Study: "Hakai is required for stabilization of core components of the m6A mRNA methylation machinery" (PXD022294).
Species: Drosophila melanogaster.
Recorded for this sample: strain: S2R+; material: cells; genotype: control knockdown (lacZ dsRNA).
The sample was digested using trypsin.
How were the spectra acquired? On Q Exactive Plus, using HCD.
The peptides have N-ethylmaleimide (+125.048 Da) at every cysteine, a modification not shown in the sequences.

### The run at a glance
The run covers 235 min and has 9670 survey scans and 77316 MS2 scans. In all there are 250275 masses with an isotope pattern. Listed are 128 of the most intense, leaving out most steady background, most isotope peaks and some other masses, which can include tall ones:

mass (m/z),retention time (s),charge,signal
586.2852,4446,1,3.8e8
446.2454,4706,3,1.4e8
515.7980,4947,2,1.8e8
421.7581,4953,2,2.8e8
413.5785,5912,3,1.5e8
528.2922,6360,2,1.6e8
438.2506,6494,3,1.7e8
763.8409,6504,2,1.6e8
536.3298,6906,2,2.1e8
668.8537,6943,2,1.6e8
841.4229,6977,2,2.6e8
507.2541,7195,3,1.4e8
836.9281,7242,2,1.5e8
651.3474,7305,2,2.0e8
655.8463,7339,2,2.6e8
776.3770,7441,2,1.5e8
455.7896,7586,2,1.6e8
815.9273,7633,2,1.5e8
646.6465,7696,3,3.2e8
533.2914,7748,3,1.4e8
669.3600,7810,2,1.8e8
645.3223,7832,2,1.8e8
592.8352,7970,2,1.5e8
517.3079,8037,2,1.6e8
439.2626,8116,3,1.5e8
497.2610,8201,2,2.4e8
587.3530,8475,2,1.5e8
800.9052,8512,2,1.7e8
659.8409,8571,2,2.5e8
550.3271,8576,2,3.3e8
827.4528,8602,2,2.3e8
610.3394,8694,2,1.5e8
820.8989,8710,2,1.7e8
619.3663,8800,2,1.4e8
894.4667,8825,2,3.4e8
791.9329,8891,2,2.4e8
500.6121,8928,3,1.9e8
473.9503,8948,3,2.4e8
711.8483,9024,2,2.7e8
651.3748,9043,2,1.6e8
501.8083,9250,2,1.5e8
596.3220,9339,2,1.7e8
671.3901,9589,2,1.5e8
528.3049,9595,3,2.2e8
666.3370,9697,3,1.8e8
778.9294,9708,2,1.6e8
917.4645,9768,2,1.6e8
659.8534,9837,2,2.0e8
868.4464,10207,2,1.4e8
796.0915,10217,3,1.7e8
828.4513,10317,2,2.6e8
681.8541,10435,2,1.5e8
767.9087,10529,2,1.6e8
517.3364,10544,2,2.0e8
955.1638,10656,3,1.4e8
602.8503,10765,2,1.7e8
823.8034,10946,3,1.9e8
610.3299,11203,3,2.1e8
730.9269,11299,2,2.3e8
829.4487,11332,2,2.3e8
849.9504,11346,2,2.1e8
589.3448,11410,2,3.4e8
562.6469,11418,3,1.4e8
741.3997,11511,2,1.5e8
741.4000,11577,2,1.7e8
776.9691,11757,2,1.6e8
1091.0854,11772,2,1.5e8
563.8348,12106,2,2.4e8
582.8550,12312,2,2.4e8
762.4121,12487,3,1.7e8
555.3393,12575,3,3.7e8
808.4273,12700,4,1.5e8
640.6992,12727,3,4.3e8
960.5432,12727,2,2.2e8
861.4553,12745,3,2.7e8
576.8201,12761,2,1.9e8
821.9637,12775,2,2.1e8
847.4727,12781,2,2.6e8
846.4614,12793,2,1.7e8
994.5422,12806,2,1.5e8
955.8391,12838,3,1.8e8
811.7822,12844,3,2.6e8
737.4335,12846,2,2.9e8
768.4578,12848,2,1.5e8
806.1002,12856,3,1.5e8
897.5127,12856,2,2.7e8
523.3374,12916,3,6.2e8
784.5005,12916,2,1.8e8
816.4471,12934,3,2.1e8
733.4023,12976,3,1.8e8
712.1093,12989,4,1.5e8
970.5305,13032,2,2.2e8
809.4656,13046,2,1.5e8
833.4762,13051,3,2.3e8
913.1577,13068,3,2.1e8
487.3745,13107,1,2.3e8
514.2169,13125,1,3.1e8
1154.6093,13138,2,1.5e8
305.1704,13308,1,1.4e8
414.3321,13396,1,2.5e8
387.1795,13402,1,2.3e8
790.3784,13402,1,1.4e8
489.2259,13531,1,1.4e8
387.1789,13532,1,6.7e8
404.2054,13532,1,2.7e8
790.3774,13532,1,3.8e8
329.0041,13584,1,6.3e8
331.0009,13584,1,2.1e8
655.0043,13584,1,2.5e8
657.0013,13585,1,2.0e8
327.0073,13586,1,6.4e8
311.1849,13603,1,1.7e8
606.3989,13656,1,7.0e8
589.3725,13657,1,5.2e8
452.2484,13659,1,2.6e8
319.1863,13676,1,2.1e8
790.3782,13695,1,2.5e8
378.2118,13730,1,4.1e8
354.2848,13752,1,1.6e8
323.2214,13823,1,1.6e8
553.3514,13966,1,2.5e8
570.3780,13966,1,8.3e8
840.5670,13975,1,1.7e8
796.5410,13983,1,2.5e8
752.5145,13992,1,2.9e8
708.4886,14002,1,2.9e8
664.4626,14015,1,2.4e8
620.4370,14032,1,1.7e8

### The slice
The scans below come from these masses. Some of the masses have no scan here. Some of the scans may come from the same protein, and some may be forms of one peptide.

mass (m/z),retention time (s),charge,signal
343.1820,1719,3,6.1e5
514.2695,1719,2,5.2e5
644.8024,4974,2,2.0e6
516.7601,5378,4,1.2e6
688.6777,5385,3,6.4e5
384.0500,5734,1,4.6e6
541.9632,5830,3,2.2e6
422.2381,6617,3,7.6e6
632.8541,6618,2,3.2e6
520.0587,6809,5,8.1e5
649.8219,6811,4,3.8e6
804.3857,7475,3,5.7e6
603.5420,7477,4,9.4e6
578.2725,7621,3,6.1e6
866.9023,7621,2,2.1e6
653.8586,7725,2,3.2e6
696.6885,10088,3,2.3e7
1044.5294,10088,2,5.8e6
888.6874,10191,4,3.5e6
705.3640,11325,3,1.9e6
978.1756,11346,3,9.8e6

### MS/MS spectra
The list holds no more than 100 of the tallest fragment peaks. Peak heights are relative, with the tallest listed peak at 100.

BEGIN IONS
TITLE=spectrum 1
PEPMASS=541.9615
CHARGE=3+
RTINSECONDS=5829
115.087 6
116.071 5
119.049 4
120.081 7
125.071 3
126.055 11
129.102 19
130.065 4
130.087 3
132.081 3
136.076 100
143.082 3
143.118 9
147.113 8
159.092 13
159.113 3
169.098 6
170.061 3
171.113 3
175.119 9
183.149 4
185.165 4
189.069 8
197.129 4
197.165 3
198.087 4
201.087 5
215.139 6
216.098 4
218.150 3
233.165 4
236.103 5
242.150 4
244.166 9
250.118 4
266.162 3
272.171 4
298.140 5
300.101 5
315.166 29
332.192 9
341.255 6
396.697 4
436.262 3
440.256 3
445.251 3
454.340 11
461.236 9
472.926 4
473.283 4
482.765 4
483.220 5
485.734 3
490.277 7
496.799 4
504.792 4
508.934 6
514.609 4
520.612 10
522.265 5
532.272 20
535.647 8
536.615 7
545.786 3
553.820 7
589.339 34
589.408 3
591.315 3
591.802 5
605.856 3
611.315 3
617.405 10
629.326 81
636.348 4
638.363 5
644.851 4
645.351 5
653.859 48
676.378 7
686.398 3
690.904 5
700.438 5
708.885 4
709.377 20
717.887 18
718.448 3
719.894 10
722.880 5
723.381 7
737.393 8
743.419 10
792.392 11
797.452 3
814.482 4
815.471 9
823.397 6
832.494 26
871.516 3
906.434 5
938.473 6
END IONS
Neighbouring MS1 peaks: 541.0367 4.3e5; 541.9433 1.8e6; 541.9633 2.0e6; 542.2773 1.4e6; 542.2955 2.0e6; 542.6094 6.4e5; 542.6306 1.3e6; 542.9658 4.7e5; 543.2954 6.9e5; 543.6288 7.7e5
Sequence: KIVLYTNYPAEGQK, secure
Identified fragments: 136.076 (Y immonium), 629.326 (y6), 315.166 (y6²⁺), 832.494 (b7), 532.272 (y5), 129.102 (y1-H2O), 792.392 (y7), 454.340 (b4), 617.405 (b5), 815.471 (b7-NH3), 332.192 (y3), 461.236 (y4), 147.113 (y1), 169.098 (internal PA), 341.255 (b3), 483.220 (internal PAEGQ), 298.140 (internal PAE), 700.438 (b6-H2O), 201.087 (internal AE), 906.434 (y8), 216.098 (internal TN), 396.697 (y7²⁺), 814.482 (b7-H2O), 198.087 (internal TN-H2O), 130.087 (y1-NH3), 611.315 (y6-H2O), 589.408 (a5), 718.448 (b6)

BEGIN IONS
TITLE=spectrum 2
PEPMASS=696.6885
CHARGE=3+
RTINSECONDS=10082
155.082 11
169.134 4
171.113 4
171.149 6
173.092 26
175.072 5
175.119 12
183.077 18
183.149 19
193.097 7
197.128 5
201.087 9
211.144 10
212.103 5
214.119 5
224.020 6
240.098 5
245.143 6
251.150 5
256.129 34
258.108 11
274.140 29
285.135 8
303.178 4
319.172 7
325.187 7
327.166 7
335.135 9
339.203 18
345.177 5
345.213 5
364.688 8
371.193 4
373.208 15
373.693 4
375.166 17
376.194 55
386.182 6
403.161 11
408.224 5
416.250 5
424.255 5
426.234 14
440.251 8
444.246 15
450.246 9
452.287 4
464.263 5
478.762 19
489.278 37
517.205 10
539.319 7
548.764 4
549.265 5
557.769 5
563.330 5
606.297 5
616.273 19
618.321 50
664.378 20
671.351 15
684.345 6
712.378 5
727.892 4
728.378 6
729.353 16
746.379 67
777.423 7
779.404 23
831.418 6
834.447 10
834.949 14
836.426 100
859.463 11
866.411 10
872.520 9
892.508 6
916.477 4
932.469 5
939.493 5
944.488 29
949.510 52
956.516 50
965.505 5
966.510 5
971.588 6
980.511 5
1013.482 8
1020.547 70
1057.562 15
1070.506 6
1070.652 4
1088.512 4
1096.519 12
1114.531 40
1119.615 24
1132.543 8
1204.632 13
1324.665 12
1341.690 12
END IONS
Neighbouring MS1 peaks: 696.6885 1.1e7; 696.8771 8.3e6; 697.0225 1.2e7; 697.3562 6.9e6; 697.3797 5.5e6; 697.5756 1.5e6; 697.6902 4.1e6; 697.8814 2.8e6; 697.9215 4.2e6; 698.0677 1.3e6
Sequence: EAGYNVIHFTPIQELGGSR, secure
Identified fragments: 746.379 (y7), 376.194 (y4), 956.516 (y9), 618.321 (y6), 1114.531 (b10-H2O), 489.278 (y5), 944.488 (y17²⁺), 173.092 (a2), 183.149 (internal PI-CO), 478.762 (y9²⁺), 616.273 (b6-H2O), 183.077 (b2-H2O), 339.203 (internal PIQ), 729.353 (b7-H2O), 671.351 (y12²⁺), 1057.562 (y10), 834.949 (y15²⁺ M+1), 1204.632 (y11), 1324.665 (b12-H2O), 1341.690 (y12), 175.119 (y1), 258.108 (b3), 403.161 (b4-H2O), 859.463 (y8), 517.205 (b5-H2O), 866.411 (b8-H2O), 834.447 (y15²⁺), 211.144 (internal PI), 335.135 (internal GYN), 201.087 (b2), 1132.543 (b10), 440.251 (internal TPIQ), 364.688 (y7-H2O²⁺), 285.135 (internal HF), 1013.482 (b9-H2O), 777.423 (y14²⁺), 319.172 (y3), 386.182 (internal HFT), 245.143 (y5²⁺), 464.263 (internal NVIH), 240.098 (b3-H2O), 251.150 (internal IH), 557.769 (b10-H2O²⁺), 939.493 (y9-NH3), 606.297 (b11-H2O²⁺), 214.119 (internal NV), 373.693 (y7²⁺), 171.113 (internal LG), 727.892 (y13²⁺), 371.193 (internal IQE)
Probably co-isolated: SSVVALGDTLFQR (2+), giving 175.072 (b2), 274.140 (b3), 303.178 (y2), 373.208 (b4), 444.246 (b5), 450.246 (y3), 563.330 (y4), 664.378 (y5), 779.404 (y6), 836.426 (y7), 949.510 (y8), 1020.547 (y9), 1119.615 (y10)

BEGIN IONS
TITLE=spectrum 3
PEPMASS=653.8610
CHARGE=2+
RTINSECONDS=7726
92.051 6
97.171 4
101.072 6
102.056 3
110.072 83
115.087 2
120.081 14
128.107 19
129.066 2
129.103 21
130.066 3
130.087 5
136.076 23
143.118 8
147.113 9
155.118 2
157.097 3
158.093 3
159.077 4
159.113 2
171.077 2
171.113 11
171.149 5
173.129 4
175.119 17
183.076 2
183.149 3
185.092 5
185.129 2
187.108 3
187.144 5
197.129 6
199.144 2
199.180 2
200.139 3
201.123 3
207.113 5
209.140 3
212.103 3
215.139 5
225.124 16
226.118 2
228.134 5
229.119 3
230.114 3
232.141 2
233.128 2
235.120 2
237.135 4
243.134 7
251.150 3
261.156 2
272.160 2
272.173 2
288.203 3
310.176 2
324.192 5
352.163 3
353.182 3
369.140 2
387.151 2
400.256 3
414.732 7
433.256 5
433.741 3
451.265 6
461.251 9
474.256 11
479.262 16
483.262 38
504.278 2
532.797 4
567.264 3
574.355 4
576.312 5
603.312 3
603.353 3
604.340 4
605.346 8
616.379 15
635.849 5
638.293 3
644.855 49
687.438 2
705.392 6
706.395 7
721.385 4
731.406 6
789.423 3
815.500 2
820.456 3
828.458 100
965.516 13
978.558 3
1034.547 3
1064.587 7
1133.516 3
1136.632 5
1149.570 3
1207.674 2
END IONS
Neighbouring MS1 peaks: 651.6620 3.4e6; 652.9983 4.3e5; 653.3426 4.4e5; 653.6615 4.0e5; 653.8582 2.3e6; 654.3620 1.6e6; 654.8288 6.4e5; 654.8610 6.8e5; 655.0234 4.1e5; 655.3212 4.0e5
Sequence: [Acetyl]-LSVHPDASLLGR, favoured
Identified fragments: 828.458 (y8), 110.072 (H immonium), 644.855 (p-H2O²⁺), 483.262 (y9²⁺), 128.107 (a1), 175.119 (y1), 479.262 (b4), 225.124 (b2-H2O), 616.379 (y6), 965.516 (y9), 474.256 (y9-H2O²⁺), 171.113 (internal LG), 461.251 (b4-H2O), 143.118 (internal LG-CO), 414.732 (y8²⁺), 1064.587 (y10), 243.134 (b2), 731.406 (y7), 451.265 (a4), 576.312 (b5), 324.192 (b3-H2O), 215.139 (a2), 173.129 (internal SL-CO), 159.077 (internal AS), 237.135 (internal VH), 532.797 (y10²⁺), 201.123 (internal SL), 187.108 (internal SV), 158.093 (y1-NH3), 209.140 (internal VH-CO), 235.120 (internal HP), 272.160 (internal ASL), 159.113 (internal SV-CO), 232.141 (y2)

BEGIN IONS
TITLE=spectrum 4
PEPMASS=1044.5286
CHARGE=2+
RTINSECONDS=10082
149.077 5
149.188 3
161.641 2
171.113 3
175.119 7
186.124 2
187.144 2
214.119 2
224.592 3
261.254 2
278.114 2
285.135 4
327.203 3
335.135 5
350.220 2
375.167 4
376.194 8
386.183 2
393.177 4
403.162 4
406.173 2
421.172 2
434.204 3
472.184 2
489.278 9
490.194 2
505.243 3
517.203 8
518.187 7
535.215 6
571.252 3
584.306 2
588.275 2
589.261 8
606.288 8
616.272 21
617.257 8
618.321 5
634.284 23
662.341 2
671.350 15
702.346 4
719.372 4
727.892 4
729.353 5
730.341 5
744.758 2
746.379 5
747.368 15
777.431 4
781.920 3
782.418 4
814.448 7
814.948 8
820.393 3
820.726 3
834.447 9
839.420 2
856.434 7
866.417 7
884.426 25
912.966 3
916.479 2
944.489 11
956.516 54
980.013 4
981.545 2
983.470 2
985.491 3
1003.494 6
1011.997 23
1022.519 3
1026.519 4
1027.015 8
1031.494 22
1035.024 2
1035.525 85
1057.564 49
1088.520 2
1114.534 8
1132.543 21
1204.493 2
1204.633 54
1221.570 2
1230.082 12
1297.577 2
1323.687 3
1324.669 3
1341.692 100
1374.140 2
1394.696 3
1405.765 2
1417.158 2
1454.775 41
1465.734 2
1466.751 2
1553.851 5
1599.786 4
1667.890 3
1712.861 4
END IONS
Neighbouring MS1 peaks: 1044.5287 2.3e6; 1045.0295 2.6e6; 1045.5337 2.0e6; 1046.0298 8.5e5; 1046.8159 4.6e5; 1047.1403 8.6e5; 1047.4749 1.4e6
Same neutral mass as scan 2, at another charge and at about the same time. Shared peaks include scan 2's y10, y11, y12, y12²⁺, y13²⁺, y14²⁺, y15²⁺ and y17²⁺.
Sequence: EAGYNVIHFTPIQELGGSR, secure
Identified fragments: 1341.692 (y12), 1035.525 (p-H2O²⁺), 956.516 (y9), 1204.633 (y11), 1057.564 (y10), 1454.775 (y13), 884.426 (b8), 634.284 (b6), 1031.494 (b9), 1132.543 (b10), 616.272 (b6-H2O), 671.350 (y12²⁺), 747.368 (b7), 944.489 (y17²⁺), 489.278 (y5), 834.447 (y15²⁺), 1114.534 (b10-H2O), 617.257 (b6-NH3), 376.194 (y4), 606.288 (a6), 517.203 (b5-H2O), 175.119 (y1), 866.417 (b8-H2O), 518.187 (b5-NH3), 856.434 (a8), 1003.494 (a9), 535.215 (b5), 746.379 (y7), 729.353 (b7-H2O), 618.321 (y6), 335.135 (internal GYN), 1553.851 (y14), 730.341 (b7-NH3), 777.431 (y14²⁺), 980.013 (y18²⁺), 1712.861 (b15), 719.372 (y13-NH3²⁺), 285.135 (internal HF), 1599.786 (b14), 727.892 (y13²⁺), 403.162 (b4-H2O), 393.177 (a4), 1667.890 (y15), 171.113 (internal LG), 1324.669 (b12-H2O), 434.204 (internal GYNV), 1323.687 (y12-H2O), 327.203 (internal NVI), 406.173 (internal AGYN), 421.172 (b4), 386.183 (internal HFT), 214.119 (internal NV), 278.114 (internal YN), 350.220 (internal VIH), 662.341 (y12-H2O²⁺), 186.124 (internal NV-CO)

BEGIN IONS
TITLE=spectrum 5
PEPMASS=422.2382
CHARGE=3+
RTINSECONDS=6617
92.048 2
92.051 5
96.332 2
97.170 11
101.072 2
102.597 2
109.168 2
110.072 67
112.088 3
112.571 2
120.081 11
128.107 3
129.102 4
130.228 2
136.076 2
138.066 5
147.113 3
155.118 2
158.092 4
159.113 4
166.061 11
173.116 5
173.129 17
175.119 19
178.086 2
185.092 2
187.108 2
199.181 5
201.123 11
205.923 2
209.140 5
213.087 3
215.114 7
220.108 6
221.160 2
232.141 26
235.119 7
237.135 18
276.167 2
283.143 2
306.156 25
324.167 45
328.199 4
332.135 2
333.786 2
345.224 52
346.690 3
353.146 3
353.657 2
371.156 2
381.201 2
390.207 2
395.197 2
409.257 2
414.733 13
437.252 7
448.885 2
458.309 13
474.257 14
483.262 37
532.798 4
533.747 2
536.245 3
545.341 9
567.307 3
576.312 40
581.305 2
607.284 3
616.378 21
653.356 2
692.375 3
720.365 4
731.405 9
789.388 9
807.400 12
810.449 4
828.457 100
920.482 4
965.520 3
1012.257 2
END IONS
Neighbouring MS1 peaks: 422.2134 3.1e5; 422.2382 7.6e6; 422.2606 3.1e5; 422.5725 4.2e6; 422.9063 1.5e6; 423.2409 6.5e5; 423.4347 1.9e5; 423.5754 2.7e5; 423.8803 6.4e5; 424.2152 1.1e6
Sequence: LSVHPDASLLGR, secure
Identified fragments: 828.457 (y8), 110.072 (H immonium), 345.224 (y3), 324.167 (internal SVH), 576.312 (y11²⁺), 483.262 (y9²⁺), 232.141 (y2), 306.156 (internal SVH-H2O), 616.378 (y6), 175.119 (y1), 237.135 (internal VH), 173.129 (a2), 474.257 (y9-H2O²⁺), 414.733 (y8²⁺), 458.309 (y4), 807.400 (b8), 201.123 (b2), 731.405 (y7), 545.341 (y5), 789.388 (b8-H2O), 215.114 (y2-NH3), 235.119 (internal HP), 437.252 (b4), 209.140 (internal VH-CO), 173.116 (y3²⁺), 158.092 (y1-NH3), 328.199 (y3-NH3), 810.449 (y8-H2O), 720.365 (b7), 532.798 (y10²⁺), 159.113 (internal SV-CO), 920.482 (b9), 213.087 (internal PD), 965.520 (y9), 692.375 (a7), 112.088 (R-NH3 immonium), 567.307 (y11-H2O²⁺), 185.092 (internal PD-CO), 371.156 (internal PDAS), 395.197 (b8-H2O²⁺), 409.257 (a4), 187.108 (internal SV)

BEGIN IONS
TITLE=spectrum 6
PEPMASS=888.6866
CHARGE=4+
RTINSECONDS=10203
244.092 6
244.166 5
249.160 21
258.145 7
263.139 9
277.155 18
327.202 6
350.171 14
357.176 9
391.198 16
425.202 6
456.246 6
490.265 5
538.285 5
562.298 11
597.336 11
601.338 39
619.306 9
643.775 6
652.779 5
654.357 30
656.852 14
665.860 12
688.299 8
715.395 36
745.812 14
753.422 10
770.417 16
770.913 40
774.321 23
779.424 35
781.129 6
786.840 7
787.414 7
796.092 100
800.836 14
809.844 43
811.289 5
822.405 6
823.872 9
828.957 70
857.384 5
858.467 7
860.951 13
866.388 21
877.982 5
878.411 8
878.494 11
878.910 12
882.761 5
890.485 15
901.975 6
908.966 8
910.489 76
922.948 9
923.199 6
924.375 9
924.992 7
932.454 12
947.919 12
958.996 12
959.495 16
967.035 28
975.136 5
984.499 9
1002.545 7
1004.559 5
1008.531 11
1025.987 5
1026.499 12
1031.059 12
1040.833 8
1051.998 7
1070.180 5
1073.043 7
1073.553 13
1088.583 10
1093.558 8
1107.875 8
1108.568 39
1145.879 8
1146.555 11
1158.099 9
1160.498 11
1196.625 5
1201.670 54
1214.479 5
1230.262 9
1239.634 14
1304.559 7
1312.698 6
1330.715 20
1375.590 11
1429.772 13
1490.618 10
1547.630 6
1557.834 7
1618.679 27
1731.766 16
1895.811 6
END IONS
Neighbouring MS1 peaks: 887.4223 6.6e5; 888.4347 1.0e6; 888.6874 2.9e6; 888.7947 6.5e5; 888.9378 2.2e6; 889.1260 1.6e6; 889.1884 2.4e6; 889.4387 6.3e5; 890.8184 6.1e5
Sequence: YLERPDTGCSGADGALYVQVEPTLHVGPPGAQK via the M+1 peak, secure
Identified fragments: 910.489 (y17²⁺), 828.957 (y16²⁺), 1201.670 (y12), 809.844 (b15²⁺), 770.913 (y15-NH3²⁺), 601.338 (y12²⁺), 715.395 (y14²⁺), 779.424 (y15²⁺), 654.357 (y7), 967.035 (y18²⁺), 1618.679 (b15), 774.321 (b14²⁺), 249.160 (a2), 866.388 (b16²⁺), 1330.715 (y13), 277.155 (b2), 770.417 (y15-H2O²⁺), 1731.766 (b16), 391.198 (internal YVQ), 890.485 (y9), 656.852 (y13-H2O²⁺), 800.836 (b15-H2O²⁺), 745.812 (b13²⁺), 1429.772 (y14), 1031.059 (y20²⁺), 947.919 (b17²⁺), 665.860 (y13²⁺), 932.454 (b8), 597.336 (y6), 1160.498 (b9), 1375.590 (b12), 562.298 (b4), 1088.583 (y21²⁺), 753.422 (y8), 1490.618 (b13), 357.176 (internal QVE), 263.139 (internal YV), 688.299 (b12²⁺), 1304.559 (b11), 1002.545 (y19²⁺), 1557.834 (y15), 258.145 (y2-NH3), 327.202 (internal VQV), 643.775 (b11-H2O²⁺), 244.092 (internal GAD), 1312.698 (y13-H2O), 901.975 (y17-NH3²⁺), 456.246 (internal VQVE), 1547.630 (b14), 857.384 (b16-H2O²⁺), 652.779 (b11²⁺), 490.265 (internal YVQV)

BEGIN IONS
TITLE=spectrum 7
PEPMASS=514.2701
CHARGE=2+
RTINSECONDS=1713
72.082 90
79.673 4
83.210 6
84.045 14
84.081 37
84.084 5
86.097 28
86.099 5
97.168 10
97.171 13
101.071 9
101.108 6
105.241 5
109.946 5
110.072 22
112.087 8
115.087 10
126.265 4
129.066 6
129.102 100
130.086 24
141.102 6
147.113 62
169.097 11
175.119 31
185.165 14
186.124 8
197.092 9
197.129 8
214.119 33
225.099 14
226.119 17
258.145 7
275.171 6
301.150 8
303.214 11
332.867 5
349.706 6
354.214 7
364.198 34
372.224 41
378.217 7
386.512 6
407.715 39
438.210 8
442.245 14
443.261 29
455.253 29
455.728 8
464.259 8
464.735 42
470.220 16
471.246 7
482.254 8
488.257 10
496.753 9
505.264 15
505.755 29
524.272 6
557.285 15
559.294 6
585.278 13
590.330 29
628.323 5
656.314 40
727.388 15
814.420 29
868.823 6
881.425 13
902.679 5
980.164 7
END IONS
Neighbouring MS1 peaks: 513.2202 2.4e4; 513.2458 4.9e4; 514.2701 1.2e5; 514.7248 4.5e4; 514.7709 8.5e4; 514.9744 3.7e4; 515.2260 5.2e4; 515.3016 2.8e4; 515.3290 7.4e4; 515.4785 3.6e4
Sequence: VNSHFAPQK, secure
Identified fragments: 129.102 (y1-H2O), 72.082 (V immonium), 147.113 (y1), 464.735 (y8²⁺), 372.224 (y3), 656.314 (b6), 407.715 (y7²⁺), 84.081 (K-NH3 immonium), 364.198 (y6²⁺), 214.119 (b2), 505.755 (p-NH3²⁺), 814.420 (y7), 590.330 (y5), 443.261 (y4), 130.086 (y1-NH3), 110.072 (H immonium), 226.119 (internal PQ), 505.264 (p-H2O²⁺), 727.388 (y6), 557.285 (a5), 225.099 (internal SH), 84.045 (Q-NH3 immonium), 585.278 (b5), 881.425 (b8), 169.097 (internal AP), 197.092 (b2-NH3), 101.071 (Q immonium), 186.124 (a2), 438.210 (b4), 455.728 (y8-H2O²⁺), 301.150 (b3), 354.214 (y3-H2O), 258.145 (y2-NH3), 275.171 (y2), 101.108 (K immonium), 141.102 (internal AP-CO), 628.323 (a6)

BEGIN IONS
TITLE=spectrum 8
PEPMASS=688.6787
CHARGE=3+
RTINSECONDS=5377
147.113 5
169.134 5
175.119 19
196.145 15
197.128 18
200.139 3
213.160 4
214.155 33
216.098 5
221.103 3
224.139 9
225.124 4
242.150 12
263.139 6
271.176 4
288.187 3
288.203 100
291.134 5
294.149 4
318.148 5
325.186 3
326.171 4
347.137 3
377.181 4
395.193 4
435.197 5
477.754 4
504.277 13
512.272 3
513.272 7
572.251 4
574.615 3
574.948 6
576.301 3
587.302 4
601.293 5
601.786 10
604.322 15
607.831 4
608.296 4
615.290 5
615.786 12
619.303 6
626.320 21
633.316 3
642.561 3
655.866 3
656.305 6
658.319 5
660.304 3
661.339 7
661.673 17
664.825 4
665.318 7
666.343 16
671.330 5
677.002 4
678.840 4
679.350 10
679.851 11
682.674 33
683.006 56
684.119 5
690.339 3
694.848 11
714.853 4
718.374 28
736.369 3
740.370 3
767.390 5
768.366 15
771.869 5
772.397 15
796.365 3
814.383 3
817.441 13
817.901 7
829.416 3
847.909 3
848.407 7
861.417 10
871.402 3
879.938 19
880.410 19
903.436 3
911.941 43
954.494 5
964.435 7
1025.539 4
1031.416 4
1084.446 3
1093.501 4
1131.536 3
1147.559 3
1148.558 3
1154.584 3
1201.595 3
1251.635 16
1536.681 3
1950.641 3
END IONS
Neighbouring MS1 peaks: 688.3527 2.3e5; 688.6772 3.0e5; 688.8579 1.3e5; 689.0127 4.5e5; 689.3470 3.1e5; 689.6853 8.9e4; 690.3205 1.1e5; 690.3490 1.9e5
Sequence: QITSVM[Oxidation]HPEAHVVDTDIR, secure
Identified fragments: 288.203 (y2), 683.006 (p-NH3³⁺), 911.941 (y16²⁺), 214.155 (a2), 682.674 (p-H2O³⁺), 718.374 (y6), 626.320 (y11²⁺), 879.938 (y16-CH4SO²⁺), 175.119 (y1), 880.410 (b16-NH3²⁺), 1251.635 (y11), 768.366 (y13²⁺), 504.277 (y4), 817.441 (y7), 615.786 (b11-NH3²⁺), 242.150 (b2), 694.848 (y12²⁺), 861.417 (y15²⁺), 224.139 (b2-H2O), 817.901 (y14²⁺), 665.318 (b12-NH3²⁺), 513.272 (y9²⁺), 574.948 (y15³⁺ M+1), 619.303 (y5), 601.293 (y5-H2O), 435.197 (internal HPEA), 658.319 (b6-H2O), 954.494 (y8), 615.290 (b11-H2O²⁺), 771.869 (b14-H2O²⁺), 225.124 (b2-NH3), 664.825 (b12-H2O²⁺), 608.296 (y16³⁺), 326.171 (b3-NH3), 1093.501 (b10-NH3), 271.176 (y2-NH3), 714.853 (b13-NH3²⁺), 1025.539 (y9), 477.754 (y8²⁺), 574.615 (y15³⁺), 736.369 (y13-CH4SO²⁺), 796.365 (b7-NH3), 325.186 (b3-H2O), 1154.584 (y10), 829.416 (y15-CH4SO²⁺), 512.272 (b5-NH3), 903.436 (y16-NH3²⁺)

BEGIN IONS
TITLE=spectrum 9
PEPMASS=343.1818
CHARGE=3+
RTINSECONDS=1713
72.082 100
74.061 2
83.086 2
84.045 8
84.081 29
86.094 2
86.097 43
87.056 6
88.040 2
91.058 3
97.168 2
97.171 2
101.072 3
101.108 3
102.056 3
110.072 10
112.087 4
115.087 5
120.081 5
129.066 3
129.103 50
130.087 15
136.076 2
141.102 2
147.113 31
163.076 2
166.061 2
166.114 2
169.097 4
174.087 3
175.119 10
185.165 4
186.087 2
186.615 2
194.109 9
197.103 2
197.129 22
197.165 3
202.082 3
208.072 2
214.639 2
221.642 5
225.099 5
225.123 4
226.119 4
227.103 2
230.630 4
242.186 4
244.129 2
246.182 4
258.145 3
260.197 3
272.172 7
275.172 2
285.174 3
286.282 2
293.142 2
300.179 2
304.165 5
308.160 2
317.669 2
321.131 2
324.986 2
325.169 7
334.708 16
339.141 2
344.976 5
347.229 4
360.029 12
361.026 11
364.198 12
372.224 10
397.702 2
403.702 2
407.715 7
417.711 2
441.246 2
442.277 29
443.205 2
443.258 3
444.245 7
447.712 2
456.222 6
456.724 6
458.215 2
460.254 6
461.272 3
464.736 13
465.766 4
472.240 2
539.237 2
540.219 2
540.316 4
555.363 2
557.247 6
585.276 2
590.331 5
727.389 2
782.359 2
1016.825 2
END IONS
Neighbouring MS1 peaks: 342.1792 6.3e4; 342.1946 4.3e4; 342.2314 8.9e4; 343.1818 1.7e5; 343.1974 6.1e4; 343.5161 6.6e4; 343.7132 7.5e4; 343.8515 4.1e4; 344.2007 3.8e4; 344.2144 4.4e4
The same neutral mass as scan 7, in a different charge state and at about the same time. Shared peaks include scan 7's y2, y3, y4, y5, y6, y6²⁺, y7²⁺ and y8²⁺.
Sequence: VNSHFAPQK, secure
Identified fragments: 72.082 (V immonium), 129.103 (y1-H2O), 147.113 (y1), 84.081 (K-NH3 immonium), 130.087 (y1-NH3), 464.736 (y8²⁺), 364.198 (y6²⁺), 110.072 (H immonium), 372.224 (y3), 84.045 (Q-NH3 immonium), 407.715 (y7²⁺), 87.056 (N immonium), 456.724 (y8-NH3²⁺ M+1), 456.222 (y8-NH3²⁺), 590.331 (y5), 120.081 (F immonium), 101.072 (Q immonium), 443.258 (y4), 258.145 (y2-NH3), 101.108 (K immonium), 293.142 (b5²⁺), 443.205 (internal SHFA), 74.061 (y1²⁺), 339.141 (internal NSH), 585.276 (b5), 727.389 (y6), 186.615 (y3²⁺), 321.131 (internal NSH-H2O), 275.172 (y2)

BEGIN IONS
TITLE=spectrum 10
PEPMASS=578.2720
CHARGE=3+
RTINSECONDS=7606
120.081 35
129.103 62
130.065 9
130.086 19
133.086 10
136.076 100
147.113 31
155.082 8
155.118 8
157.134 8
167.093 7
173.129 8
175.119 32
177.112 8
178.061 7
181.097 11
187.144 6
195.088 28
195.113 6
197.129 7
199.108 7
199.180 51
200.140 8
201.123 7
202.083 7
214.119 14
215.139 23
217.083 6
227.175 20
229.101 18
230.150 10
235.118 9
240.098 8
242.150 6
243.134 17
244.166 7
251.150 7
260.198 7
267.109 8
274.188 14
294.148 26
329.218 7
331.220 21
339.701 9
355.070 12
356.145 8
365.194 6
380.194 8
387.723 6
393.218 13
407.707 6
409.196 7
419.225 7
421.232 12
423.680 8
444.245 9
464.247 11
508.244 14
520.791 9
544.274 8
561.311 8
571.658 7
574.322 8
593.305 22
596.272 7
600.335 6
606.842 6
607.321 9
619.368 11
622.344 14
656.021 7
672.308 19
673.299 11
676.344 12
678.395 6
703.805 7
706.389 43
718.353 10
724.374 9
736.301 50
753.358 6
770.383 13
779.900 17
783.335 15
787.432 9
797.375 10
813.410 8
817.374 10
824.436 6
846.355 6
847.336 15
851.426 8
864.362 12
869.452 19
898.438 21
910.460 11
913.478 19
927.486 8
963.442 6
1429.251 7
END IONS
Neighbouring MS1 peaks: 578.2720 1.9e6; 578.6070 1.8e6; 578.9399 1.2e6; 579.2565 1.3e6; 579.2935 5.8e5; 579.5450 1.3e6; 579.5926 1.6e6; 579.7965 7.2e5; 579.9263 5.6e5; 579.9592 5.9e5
Sequence: VNIHELYQCDVM[Oxidation]K, secure
Identified fragments: 136.076 (Y immonium), 129.103 (y1-H2O), 736.301 (y5), 706.389 (b6), 147.113 (y1), 294.148 (y2), 593.305 (b5), 130.086 (y1-NH3), 869.452 (b7), 672.308 (y5-CH4SO), 847.336 (y6-NH3), 214.119 (b2), 508.244 (y4), 393.218 (y3), 864.362 (y6), 817.374 (y12²⁺), 230.150 (y2-CH4SO), 444.245 (y4-CH4SO), 380.194 (internal IHE), 423.680 (y6-H2O²⁺), 329.218 (y3-CH4SO), 703.805 (y10²⁺), 678.395 (a6), 365.194 (internal NIH), 846.355 (y6-H2O)

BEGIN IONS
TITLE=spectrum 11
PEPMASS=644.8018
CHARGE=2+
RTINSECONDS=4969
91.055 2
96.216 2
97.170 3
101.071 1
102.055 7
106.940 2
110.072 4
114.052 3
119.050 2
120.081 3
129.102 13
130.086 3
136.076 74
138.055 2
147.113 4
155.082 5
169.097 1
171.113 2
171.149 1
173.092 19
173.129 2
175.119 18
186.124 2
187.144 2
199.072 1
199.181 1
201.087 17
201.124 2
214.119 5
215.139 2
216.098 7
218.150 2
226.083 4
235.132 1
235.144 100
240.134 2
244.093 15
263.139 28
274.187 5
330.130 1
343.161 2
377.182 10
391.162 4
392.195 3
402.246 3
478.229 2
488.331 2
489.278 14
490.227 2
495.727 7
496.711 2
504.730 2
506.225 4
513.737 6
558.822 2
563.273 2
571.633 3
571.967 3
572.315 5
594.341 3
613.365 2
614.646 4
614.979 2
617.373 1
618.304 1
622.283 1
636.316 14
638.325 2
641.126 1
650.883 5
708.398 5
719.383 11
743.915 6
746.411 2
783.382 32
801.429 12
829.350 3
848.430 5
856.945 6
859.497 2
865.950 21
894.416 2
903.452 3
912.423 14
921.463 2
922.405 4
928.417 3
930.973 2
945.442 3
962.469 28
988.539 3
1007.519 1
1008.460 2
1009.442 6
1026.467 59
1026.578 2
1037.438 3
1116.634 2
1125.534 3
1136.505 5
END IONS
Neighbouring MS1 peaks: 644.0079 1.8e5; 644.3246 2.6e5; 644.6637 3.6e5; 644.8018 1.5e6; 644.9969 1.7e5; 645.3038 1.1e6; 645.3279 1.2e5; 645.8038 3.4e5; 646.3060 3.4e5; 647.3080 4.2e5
Sequence: YVNEFM[Oxidation]SQVR, secure
Identified fragments: 235.144 (a2), 136.076 (Y immonium), 1026.467 (y8), 783.382 (y6), 962.469 (y8-CH4SO), 263.139 (b2), 175.119 (y1), 244.093 (internal NE), 489.278 (y4), 912.423 (y7), 636.316 (y5), 719.383 (y6-CH4SO), 377.182 (b3), 102.055 (E immonium), 216.098 (internal SQ), 1009.442 (y8-NH3), 513.737 (y8²⁺), 214.119 (internal VN), 572.315 (y5-CH4SO), 274.187 (y2), 848.430 (y7-CH4SO), 226.083 (internal NE-H2O), 391.162 (internal NEF), 506.225 (b4), 1125.534 (y9), 392.195 (y6²⁺), 402.246 (y3), 120.081 (F immonium), 563.273 (y9²⁺), 478.229 (a4), 1008.460 (y8-H2O), 343.161 (internal VNE), 894.416 (y7-H2O), 186.124 (internal VN-CO), 504.730 (y8-H2O²⁺), 490.227 (internal VNEF), 618.304 (y5-H2O), 101.071 (Q immonium)

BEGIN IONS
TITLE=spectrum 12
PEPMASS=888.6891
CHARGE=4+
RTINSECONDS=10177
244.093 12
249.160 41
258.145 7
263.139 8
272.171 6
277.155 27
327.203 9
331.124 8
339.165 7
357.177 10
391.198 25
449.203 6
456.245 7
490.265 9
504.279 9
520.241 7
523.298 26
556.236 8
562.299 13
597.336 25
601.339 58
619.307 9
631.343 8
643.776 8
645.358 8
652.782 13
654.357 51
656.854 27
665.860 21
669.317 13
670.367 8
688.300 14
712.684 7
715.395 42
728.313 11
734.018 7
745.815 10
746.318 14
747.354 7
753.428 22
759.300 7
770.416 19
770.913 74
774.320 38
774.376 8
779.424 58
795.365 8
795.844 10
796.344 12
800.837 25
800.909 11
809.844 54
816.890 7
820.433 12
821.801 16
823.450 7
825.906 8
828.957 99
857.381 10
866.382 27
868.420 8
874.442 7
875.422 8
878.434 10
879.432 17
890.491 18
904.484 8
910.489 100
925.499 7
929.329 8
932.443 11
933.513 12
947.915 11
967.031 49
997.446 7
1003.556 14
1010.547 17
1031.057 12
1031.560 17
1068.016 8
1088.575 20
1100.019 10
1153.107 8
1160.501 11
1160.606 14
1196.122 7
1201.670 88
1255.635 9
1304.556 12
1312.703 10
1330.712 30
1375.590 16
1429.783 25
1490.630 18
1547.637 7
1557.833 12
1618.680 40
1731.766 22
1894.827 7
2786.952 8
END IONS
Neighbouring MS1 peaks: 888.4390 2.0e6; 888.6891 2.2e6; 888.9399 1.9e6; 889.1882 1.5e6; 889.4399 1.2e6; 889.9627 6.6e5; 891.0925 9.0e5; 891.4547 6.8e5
Sequence: YLERPDTGCSGADGALYVQVEPTLHVGPPGAQK via the M+1 peak, secure
Identified fragments: 910.489 (y17²⁺), 828.957 (y16²⁺), 1201.670 (y12), 770.913 (y15-NH3²⁺), 779.424 (y15²⁺), 601.339 (y12²⁺), 809.844 (b15²⁺), 654.357 (y7), 967.031 (y18²⁺), 715.395 (y14²⁺), 249.160 (a2), 1618.680 (b15), 774.320 (b14²⁺), 1330.712 (y13), 277.155 (b2), 866.382 (b16²⁺), 656.854 (y13-H2O²⁺), 800.837 (b15-H2O²⁺), 597.336 (y6), 391.198 (internal YVQ), 1429.783 (y14), 1731.766 (b16), 753.428 (y8), 665.860 (y13²⁺), 1088.575 (y21²⁺), 770.416 (y15-H2O²⁺), 1490.630 (b13), 890.491 (y9), 1031.560 (y20²⁺ M+1), 1375.590 (b12), 688.300 (b12²⁺), 746.318 (b13²⁺ M+1), 562.299 (b4), 652.782 (b11²⁺), 244.093 (internal GAD), 1031.057 (y20²⁺), 1557.833 (y15), 1304.556 (b11), 947.915 (b17²⁺), 932.443 (b8), 1160.501 (b9), 745.815 (b13²⁺), 357.177 (internal QVE), 857.381 (b16-H2O²⁺), 1312.703 (y13-H2O), 504.279 (internal LYVQ), 490.265 (internal YVQV), 327.203 (internal VQV), 263.139 (internal YV), 643.776 (b11-H2O²⁺), 331.124 (internal SGAD), 774.376 (b6), 875.422 (b7), 1894.827 (b17), 456.245 (internal VQVE), 258.145 (y2-NH3), 1547.637 (b14), 339.165 (internal QVE-H2O), 1196.122 (y24²⁺), 997.446 (b18²⁺)

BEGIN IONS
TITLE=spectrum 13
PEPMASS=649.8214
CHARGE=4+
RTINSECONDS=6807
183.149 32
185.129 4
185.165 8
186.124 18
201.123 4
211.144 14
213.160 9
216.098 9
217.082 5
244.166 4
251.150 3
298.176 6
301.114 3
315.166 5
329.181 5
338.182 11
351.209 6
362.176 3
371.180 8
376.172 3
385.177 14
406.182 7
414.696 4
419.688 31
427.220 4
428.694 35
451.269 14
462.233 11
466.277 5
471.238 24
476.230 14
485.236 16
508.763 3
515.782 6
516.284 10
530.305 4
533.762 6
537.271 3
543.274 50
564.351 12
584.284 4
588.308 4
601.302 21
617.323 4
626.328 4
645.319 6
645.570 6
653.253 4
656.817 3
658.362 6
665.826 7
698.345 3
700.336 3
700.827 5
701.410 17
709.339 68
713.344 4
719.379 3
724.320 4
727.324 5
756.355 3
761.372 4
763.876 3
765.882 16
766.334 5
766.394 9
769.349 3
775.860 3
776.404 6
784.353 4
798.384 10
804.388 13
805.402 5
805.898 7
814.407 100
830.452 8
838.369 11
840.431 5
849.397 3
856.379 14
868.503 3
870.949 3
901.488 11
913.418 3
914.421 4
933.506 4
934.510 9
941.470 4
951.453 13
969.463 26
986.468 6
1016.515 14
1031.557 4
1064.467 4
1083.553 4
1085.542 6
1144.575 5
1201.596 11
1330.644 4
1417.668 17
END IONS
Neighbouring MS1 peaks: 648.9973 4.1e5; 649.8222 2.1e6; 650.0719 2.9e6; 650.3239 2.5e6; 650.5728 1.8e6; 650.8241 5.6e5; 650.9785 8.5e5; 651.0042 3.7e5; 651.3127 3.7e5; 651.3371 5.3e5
Sequence: GKETESHSIPISEGQDAEHILYR, secure
Identified fragments: 814.407 (y14²⁺), 709.339 (y12²⁺), 543.274 (y14³⁺), 428.694 (b8²⁺), 183.149 (internal IP-CO), 419.688 (b8-H2O²⁺), 969.463 (b9), 601.302 (y10²⁺), 186.124 (b2), 1417.668 (y12), 701.410 (y5), 485.236 (b9²⁺), 765.882 (y13²⁺), 476.230 (b9-H2O²⁺), 1016.515 (y8), 385.177 (b7²⁺), 856.379 (b8), 451.269 (y3), 211.144 (internal IP), 804.388 (y21³⁺), 951.453 (b9-H2O), 564.351 (y4), 901.488 (y7), 1201.596 (y10), 338.182 (y2), 838.369 (b8-H2O), 830.452 (y6), 665.826 (y11²⁺), 805.898 (y14-NH3²⁺), 645.319 (p-H2O⁴⁺), 351.209 (y5²⁺), 645.570 (p-NH3⁴⁺), 533.762 (b10²⁺), 298.176 (internal SIP), 217.082 (internal ES), 315.166 (b3), 700.827 (y12-NH3²⁺), 1144.575 (y9), 805.402 (y14-H2O²⁺), 761.372 (y20³⁺), 201.123 (internal SI), 941.470 (a9), 1330.644 (y11), 427.220 (internal PISE), 700.336 (y12-H2O²⁺), 870.949 (y15²⁺), 508.763 (y8²⁺), 656.817 (y11-H2O²⁺), 769.349 (b7), 251.150 (internal HI), 698.345 (b13²⁺), 376.172 (b7-H2O²⁺), 301.114 (internal GQD)

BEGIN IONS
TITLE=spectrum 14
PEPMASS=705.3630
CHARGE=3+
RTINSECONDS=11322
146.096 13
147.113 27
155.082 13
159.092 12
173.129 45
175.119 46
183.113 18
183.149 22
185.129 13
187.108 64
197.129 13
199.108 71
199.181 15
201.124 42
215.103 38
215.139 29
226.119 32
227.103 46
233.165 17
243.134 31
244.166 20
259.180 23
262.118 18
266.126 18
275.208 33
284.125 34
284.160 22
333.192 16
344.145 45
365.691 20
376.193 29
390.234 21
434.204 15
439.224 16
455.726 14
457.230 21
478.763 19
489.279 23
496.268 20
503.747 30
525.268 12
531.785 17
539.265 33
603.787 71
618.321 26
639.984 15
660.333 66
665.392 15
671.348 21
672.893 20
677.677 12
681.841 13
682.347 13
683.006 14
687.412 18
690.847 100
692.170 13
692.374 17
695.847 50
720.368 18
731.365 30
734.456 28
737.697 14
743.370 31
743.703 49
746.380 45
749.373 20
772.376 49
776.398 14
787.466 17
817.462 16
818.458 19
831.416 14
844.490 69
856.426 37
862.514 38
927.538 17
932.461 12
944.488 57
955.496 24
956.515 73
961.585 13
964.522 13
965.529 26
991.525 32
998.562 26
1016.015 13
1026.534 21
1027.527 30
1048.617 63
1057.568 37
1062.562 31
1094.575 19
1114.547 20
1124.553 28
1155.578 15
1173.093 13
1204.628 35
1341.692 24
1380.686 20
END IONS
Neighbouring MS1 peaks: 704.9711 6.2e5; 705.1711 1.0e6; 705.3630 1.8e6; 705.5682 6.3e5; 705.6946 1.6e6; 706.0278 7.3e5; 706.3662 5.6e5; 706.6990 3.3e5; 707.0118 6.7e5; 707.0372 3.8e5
Compared with scan 2, this peptide measures about 26.02 Da heavier. Shared peaks include scan 2's y7, y9, y9²⁺, y10, y11, y12, y12²⁺ and y17²⁺. Moved by the same mass: that scan's b3 to 284.125.
Sequence: [Delta:H(2)C(2)]-EAGYNVIHFTPIQELGGSR, probable
Identified fragments: 956.515 (y9), 199.108 (a2), 944.488 (y17²⁺), 175.119 (y1), 227.103 (b2), 746.380 (y7), 1057.568 (y10), 1204.628 (y11), 284.125 (b3), 376.193 (y4), 618.321 (y6), 1341.692 (y12), 489.279 (y5), 671.348 (y12²⁺), 478.763 (y9²⁺), 434.204 (internal GYNV), 455.726 (b8²⁺)

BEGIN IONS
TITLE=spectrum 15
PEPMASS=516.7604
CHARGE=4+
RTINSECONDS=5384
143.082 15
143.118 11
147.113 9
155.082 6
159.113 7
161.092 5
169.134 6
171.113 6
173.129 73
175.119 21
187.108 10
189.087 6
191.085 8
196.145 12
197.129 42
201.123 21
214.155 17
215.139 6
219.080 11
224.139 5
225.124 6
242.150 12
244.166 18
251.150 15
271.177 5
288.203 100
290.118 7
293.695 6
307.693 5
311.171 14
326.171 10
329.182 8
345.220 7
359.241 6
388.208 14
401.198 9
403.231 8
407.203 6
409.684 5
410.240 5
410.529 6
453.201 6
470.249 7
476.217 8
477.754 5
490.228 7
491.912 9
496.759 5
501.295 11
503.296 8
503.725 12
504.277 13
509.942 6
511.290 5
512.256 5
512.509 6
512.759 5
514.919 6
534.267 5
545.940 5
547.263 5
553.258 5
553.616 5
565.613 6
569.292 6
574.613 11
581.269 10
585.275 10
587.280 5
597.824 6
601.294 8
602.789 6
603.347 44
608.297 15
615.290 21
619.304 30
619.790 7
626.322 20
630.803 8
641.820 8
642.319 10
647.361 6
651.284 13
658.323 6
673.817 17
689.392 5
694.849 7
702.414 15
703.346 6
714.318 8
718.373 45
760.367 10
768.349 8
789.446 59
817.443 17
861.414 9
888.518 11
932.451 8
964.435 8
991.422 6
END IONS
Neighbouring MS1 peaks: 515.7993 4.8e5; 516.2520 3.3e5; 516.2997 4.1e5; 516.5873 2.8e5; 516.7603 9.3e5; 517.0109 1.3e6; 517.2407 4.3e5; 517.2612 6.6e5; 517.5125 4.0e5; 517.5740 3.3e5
Same neutral mass as scan 8, in a different charge state and at about the same time. Recurring here: scan 8's y6, y7, y8²⁺, y11²⁺, y12²⁺, y15²⁺, y15³⁺ and y16³⁺.
Sequence: QITSVM[Oxidation]HPEAHVVDTDIR, secure
Identified fragments: 288.203 (y2), 718.373 (y6), 619.304 (y5), 615.290 (b11-H2O²⁺), 175.119 (y1), 626.322 (y11²⁺), 214.155 (a2), 817.443 (y7), 608.297 (y16³⁺), 504.277 (y4), 242.150 (b2), 574.613 (y15³⁺), 326.171 (b3-NH3), 861.414 (y15²⁺), 403.231 (y3), 601.294 (y5-H2O), 694.849 (y12²⁺), 512.509 (p-NH3⁴⁺), 225.124 (b2-NH3), 658.323 (b6-H2O), 407.203 (b7²⁺), 512.759 (p-NH3⁴⁺ M+1), 511.290 (b5-H2O), 271.177 (y2-NH3), 477.754 (y8²⁺), 534.267 (internal PEAHV), 224.139 (b2-H2O), 512.256 (p-H2O⁴⁺)

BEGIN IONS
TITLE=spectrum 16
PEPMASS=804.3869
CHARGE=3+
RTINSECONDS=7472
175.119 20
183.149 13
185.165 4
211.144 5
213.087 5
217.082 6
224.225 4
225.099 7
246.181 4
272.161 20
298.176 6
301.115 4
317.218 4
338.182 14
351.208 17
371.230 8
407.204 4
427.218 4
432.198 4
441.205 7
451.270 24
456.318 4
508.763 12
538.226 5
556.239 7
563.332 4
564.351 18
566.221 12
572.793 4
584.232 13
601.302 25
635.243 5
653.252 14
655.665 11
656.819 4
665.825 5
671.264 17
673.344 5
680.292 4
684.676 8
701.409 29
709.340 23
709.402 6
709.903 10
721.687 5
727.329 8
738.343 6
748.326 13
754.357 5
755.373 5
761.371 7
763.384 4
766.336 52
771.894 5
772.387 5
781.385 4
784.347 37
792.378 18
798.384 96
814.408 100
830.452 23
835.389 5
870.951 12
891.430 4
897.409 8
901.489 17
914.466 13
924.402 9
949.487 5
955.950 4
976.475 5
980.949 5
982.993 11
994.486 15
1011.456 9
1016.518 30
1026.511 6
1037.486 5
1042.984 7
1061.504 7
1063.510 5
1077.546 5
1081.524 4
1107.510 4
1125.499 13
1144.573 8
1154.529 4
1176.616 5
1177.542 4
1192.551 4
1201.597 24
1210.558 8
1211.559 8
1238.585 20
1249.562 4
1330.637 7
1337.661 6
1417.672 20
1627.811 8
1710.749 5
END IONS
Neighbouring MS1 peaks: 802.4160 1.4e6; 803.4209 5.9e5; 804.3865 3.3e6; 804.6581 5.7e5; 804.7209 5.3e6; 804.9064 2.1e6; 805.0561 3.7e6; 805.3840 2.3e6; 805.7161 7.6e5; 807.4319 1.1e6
Against scan 13, this peptide measures about 185.12 Da lighter. Shared peaks include that scan's y10²⁺, y11, y11²⁺, y12, y12²⁺, y14²⁺, y15²⁺ and y20³⁺. Shifted by that mass, divided by the ion's charge: scan 13's b7 to 584.232 (b5 here), b8 to 671.264 (b6 here), b9 to 784.347 (b7 here), b10²⁺ to 441.205 (b8²⁺ here).
Sequence: ETESHSIPISEGQDAEHILYR, secure
Identified fragments: 814.408 (y14²⁺), 798.384 (p-H2O³⁺), 766.336 (b7-H2O), 784.347 (b7), 1016.518 (y8), 701.409 (y5), 601.302 (y10²⁺), 451.270 (y3), 1201.597 (y10), 830.452 (y6), 709.340 (y12²⁺), 1417.672 (y12), 175.119 (y1), 564.351 (y4), 901.489 (y7), 671.264 (b6), 351.208 (y5²⁺), 994.486 (b9), 338.182 (y2), 653.252 (b6-H2O), 914.466 (y16²⁺), 183.149 (internal IP-CO), 584.232 (b5), 508.763 (y8²⁺), 870.951 (y15²⁺), 566.221 (b5-H2O), 982.993 (y17²⁺), 924.402 (b17²⁺), 1627.811 (y14), 1144.573 (y9), 1211.559 (b11 M+1), 1210.558 (b11), 684.676 (y18³⁺), 556.239 (a5), 1330.637 (y11), 761.371 (y20³⁺), 441.205 (b8²⁺), 225.099 (internal SH), 1026.511 (y18²⁺), 217.082 (internal ES), 298.176 (internal SIP), 1037.486 (b19²⁺), 1710.749 (b16), 211.144 (internal IP), 213.087 (b2-H2O), 976.475 (b9-H2O), 980.949 (b18²⁺), 1063.510 (b10-H2O), 665.825 (y11²⁺), 1192.551 (b11-H2O), 656.819 (y11-H2O²⁺), 301.115 (internal GQD), 572.793 (y9²⁺), 432.198 (b8-H2O²⁺), 1081.524 (b10), 1249.562 (b12-H2O), 427.218 (internal PISE)

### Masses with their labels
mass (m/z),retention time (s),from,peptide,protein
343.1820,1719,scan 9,VNSHFAPQK,Glycogen debranching enzyme (C7LAB1)
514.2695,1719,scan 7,VNSHFAPQK,Glycogen debranching enzyme (C7LAB1)
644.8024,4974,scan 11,YVNEFM[Oxidation]SQVR,Glycogen debranching enzyme (C7LAB1)
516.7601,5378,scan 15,QITSVM[Oxidation]HPEAHVVDTDIR,Glycogen debranching enzyme (C7LAB1)
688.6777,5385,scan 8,QITSVM[Oxidation]HPEAHVVDTDIR,Glycogen debranching enzyme (C7LAB1)
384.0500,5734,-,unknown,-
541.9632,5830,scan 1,KIVLYTNYPAEGQK,Glycogen debranching enzyme (C7LAB1)
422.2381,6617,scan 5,LSVHPDASLLGR,Glycogen debranching enzyme (C7LAB1)
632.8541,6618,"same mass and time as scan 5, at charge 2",LSVHPDASLLGR,Glycogen debranching enzyme (C7LAB1)
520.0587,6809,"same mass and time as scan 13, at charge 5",GKETESHSIPISEGQDAEHILYR,Glycogen debranching enzyme (C7LAB1)
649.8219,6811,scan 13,GKETESHSIPISEGQDAEHILYR,Glycogen debranching enzyme (C7LAB1)
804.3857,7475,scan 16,ETESHSIPISEGQDAEHILYR,Glycogen debranching enzyme (C7LAB1)
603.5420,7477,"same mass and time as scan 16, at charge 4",ETESHSIPISEGQDAEHILYR,Glycogen debranching enzyme (C7LAB1)
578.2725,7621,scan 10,VNIHELYQCDVM[Oxidation]K,Glycogen debranching enzyme (C7LAB1)
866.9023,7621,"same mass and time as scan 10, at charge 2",VNIHELYQCDVM[Oxidation]K,Glycogen debranching enzyme (C7LAB1)
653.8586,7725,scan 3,[Acetyl]-LSVHPDASLLGR (uncertain),"Glycogen debranching enzyme (C7LAB1), if the peptide is right"
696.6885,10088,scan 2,EAGYNVIHFTPIQELGGSR,Glycogen debranching enzyme (C7LAB1)
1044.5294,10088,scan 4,EAGYNVIHFTPIQELGGSR,Glycogen debranching enzyme (C7LAB1)
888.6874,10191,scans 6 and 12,YLERPDTGCSGADGALYVQVEPTLHVGPPGAQK via the M+1 peak,Glycogen debranching enzyme (C7LAB1)
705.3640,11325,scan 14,[Delta:H(2)C(2)]-EAGYNVIHFTPIQELGGSR,Glycogen debranching enzyme (C7LAB1)
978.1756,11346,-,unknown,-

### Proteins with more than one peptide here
- Scans 1, 2, 4, 5, 6, 7, 8, 9, 10, 11, 12, 13, 14, 15 and 16: 10 peptides of Glycogen debranching enzyme (CG9485-RB, C7LAB1). These scans cover residues 103-125, 132-157, 175-192, 209-241, 273-291, 302-310 and 418-440 of its 1640 residues. Scan 3 may belong here too.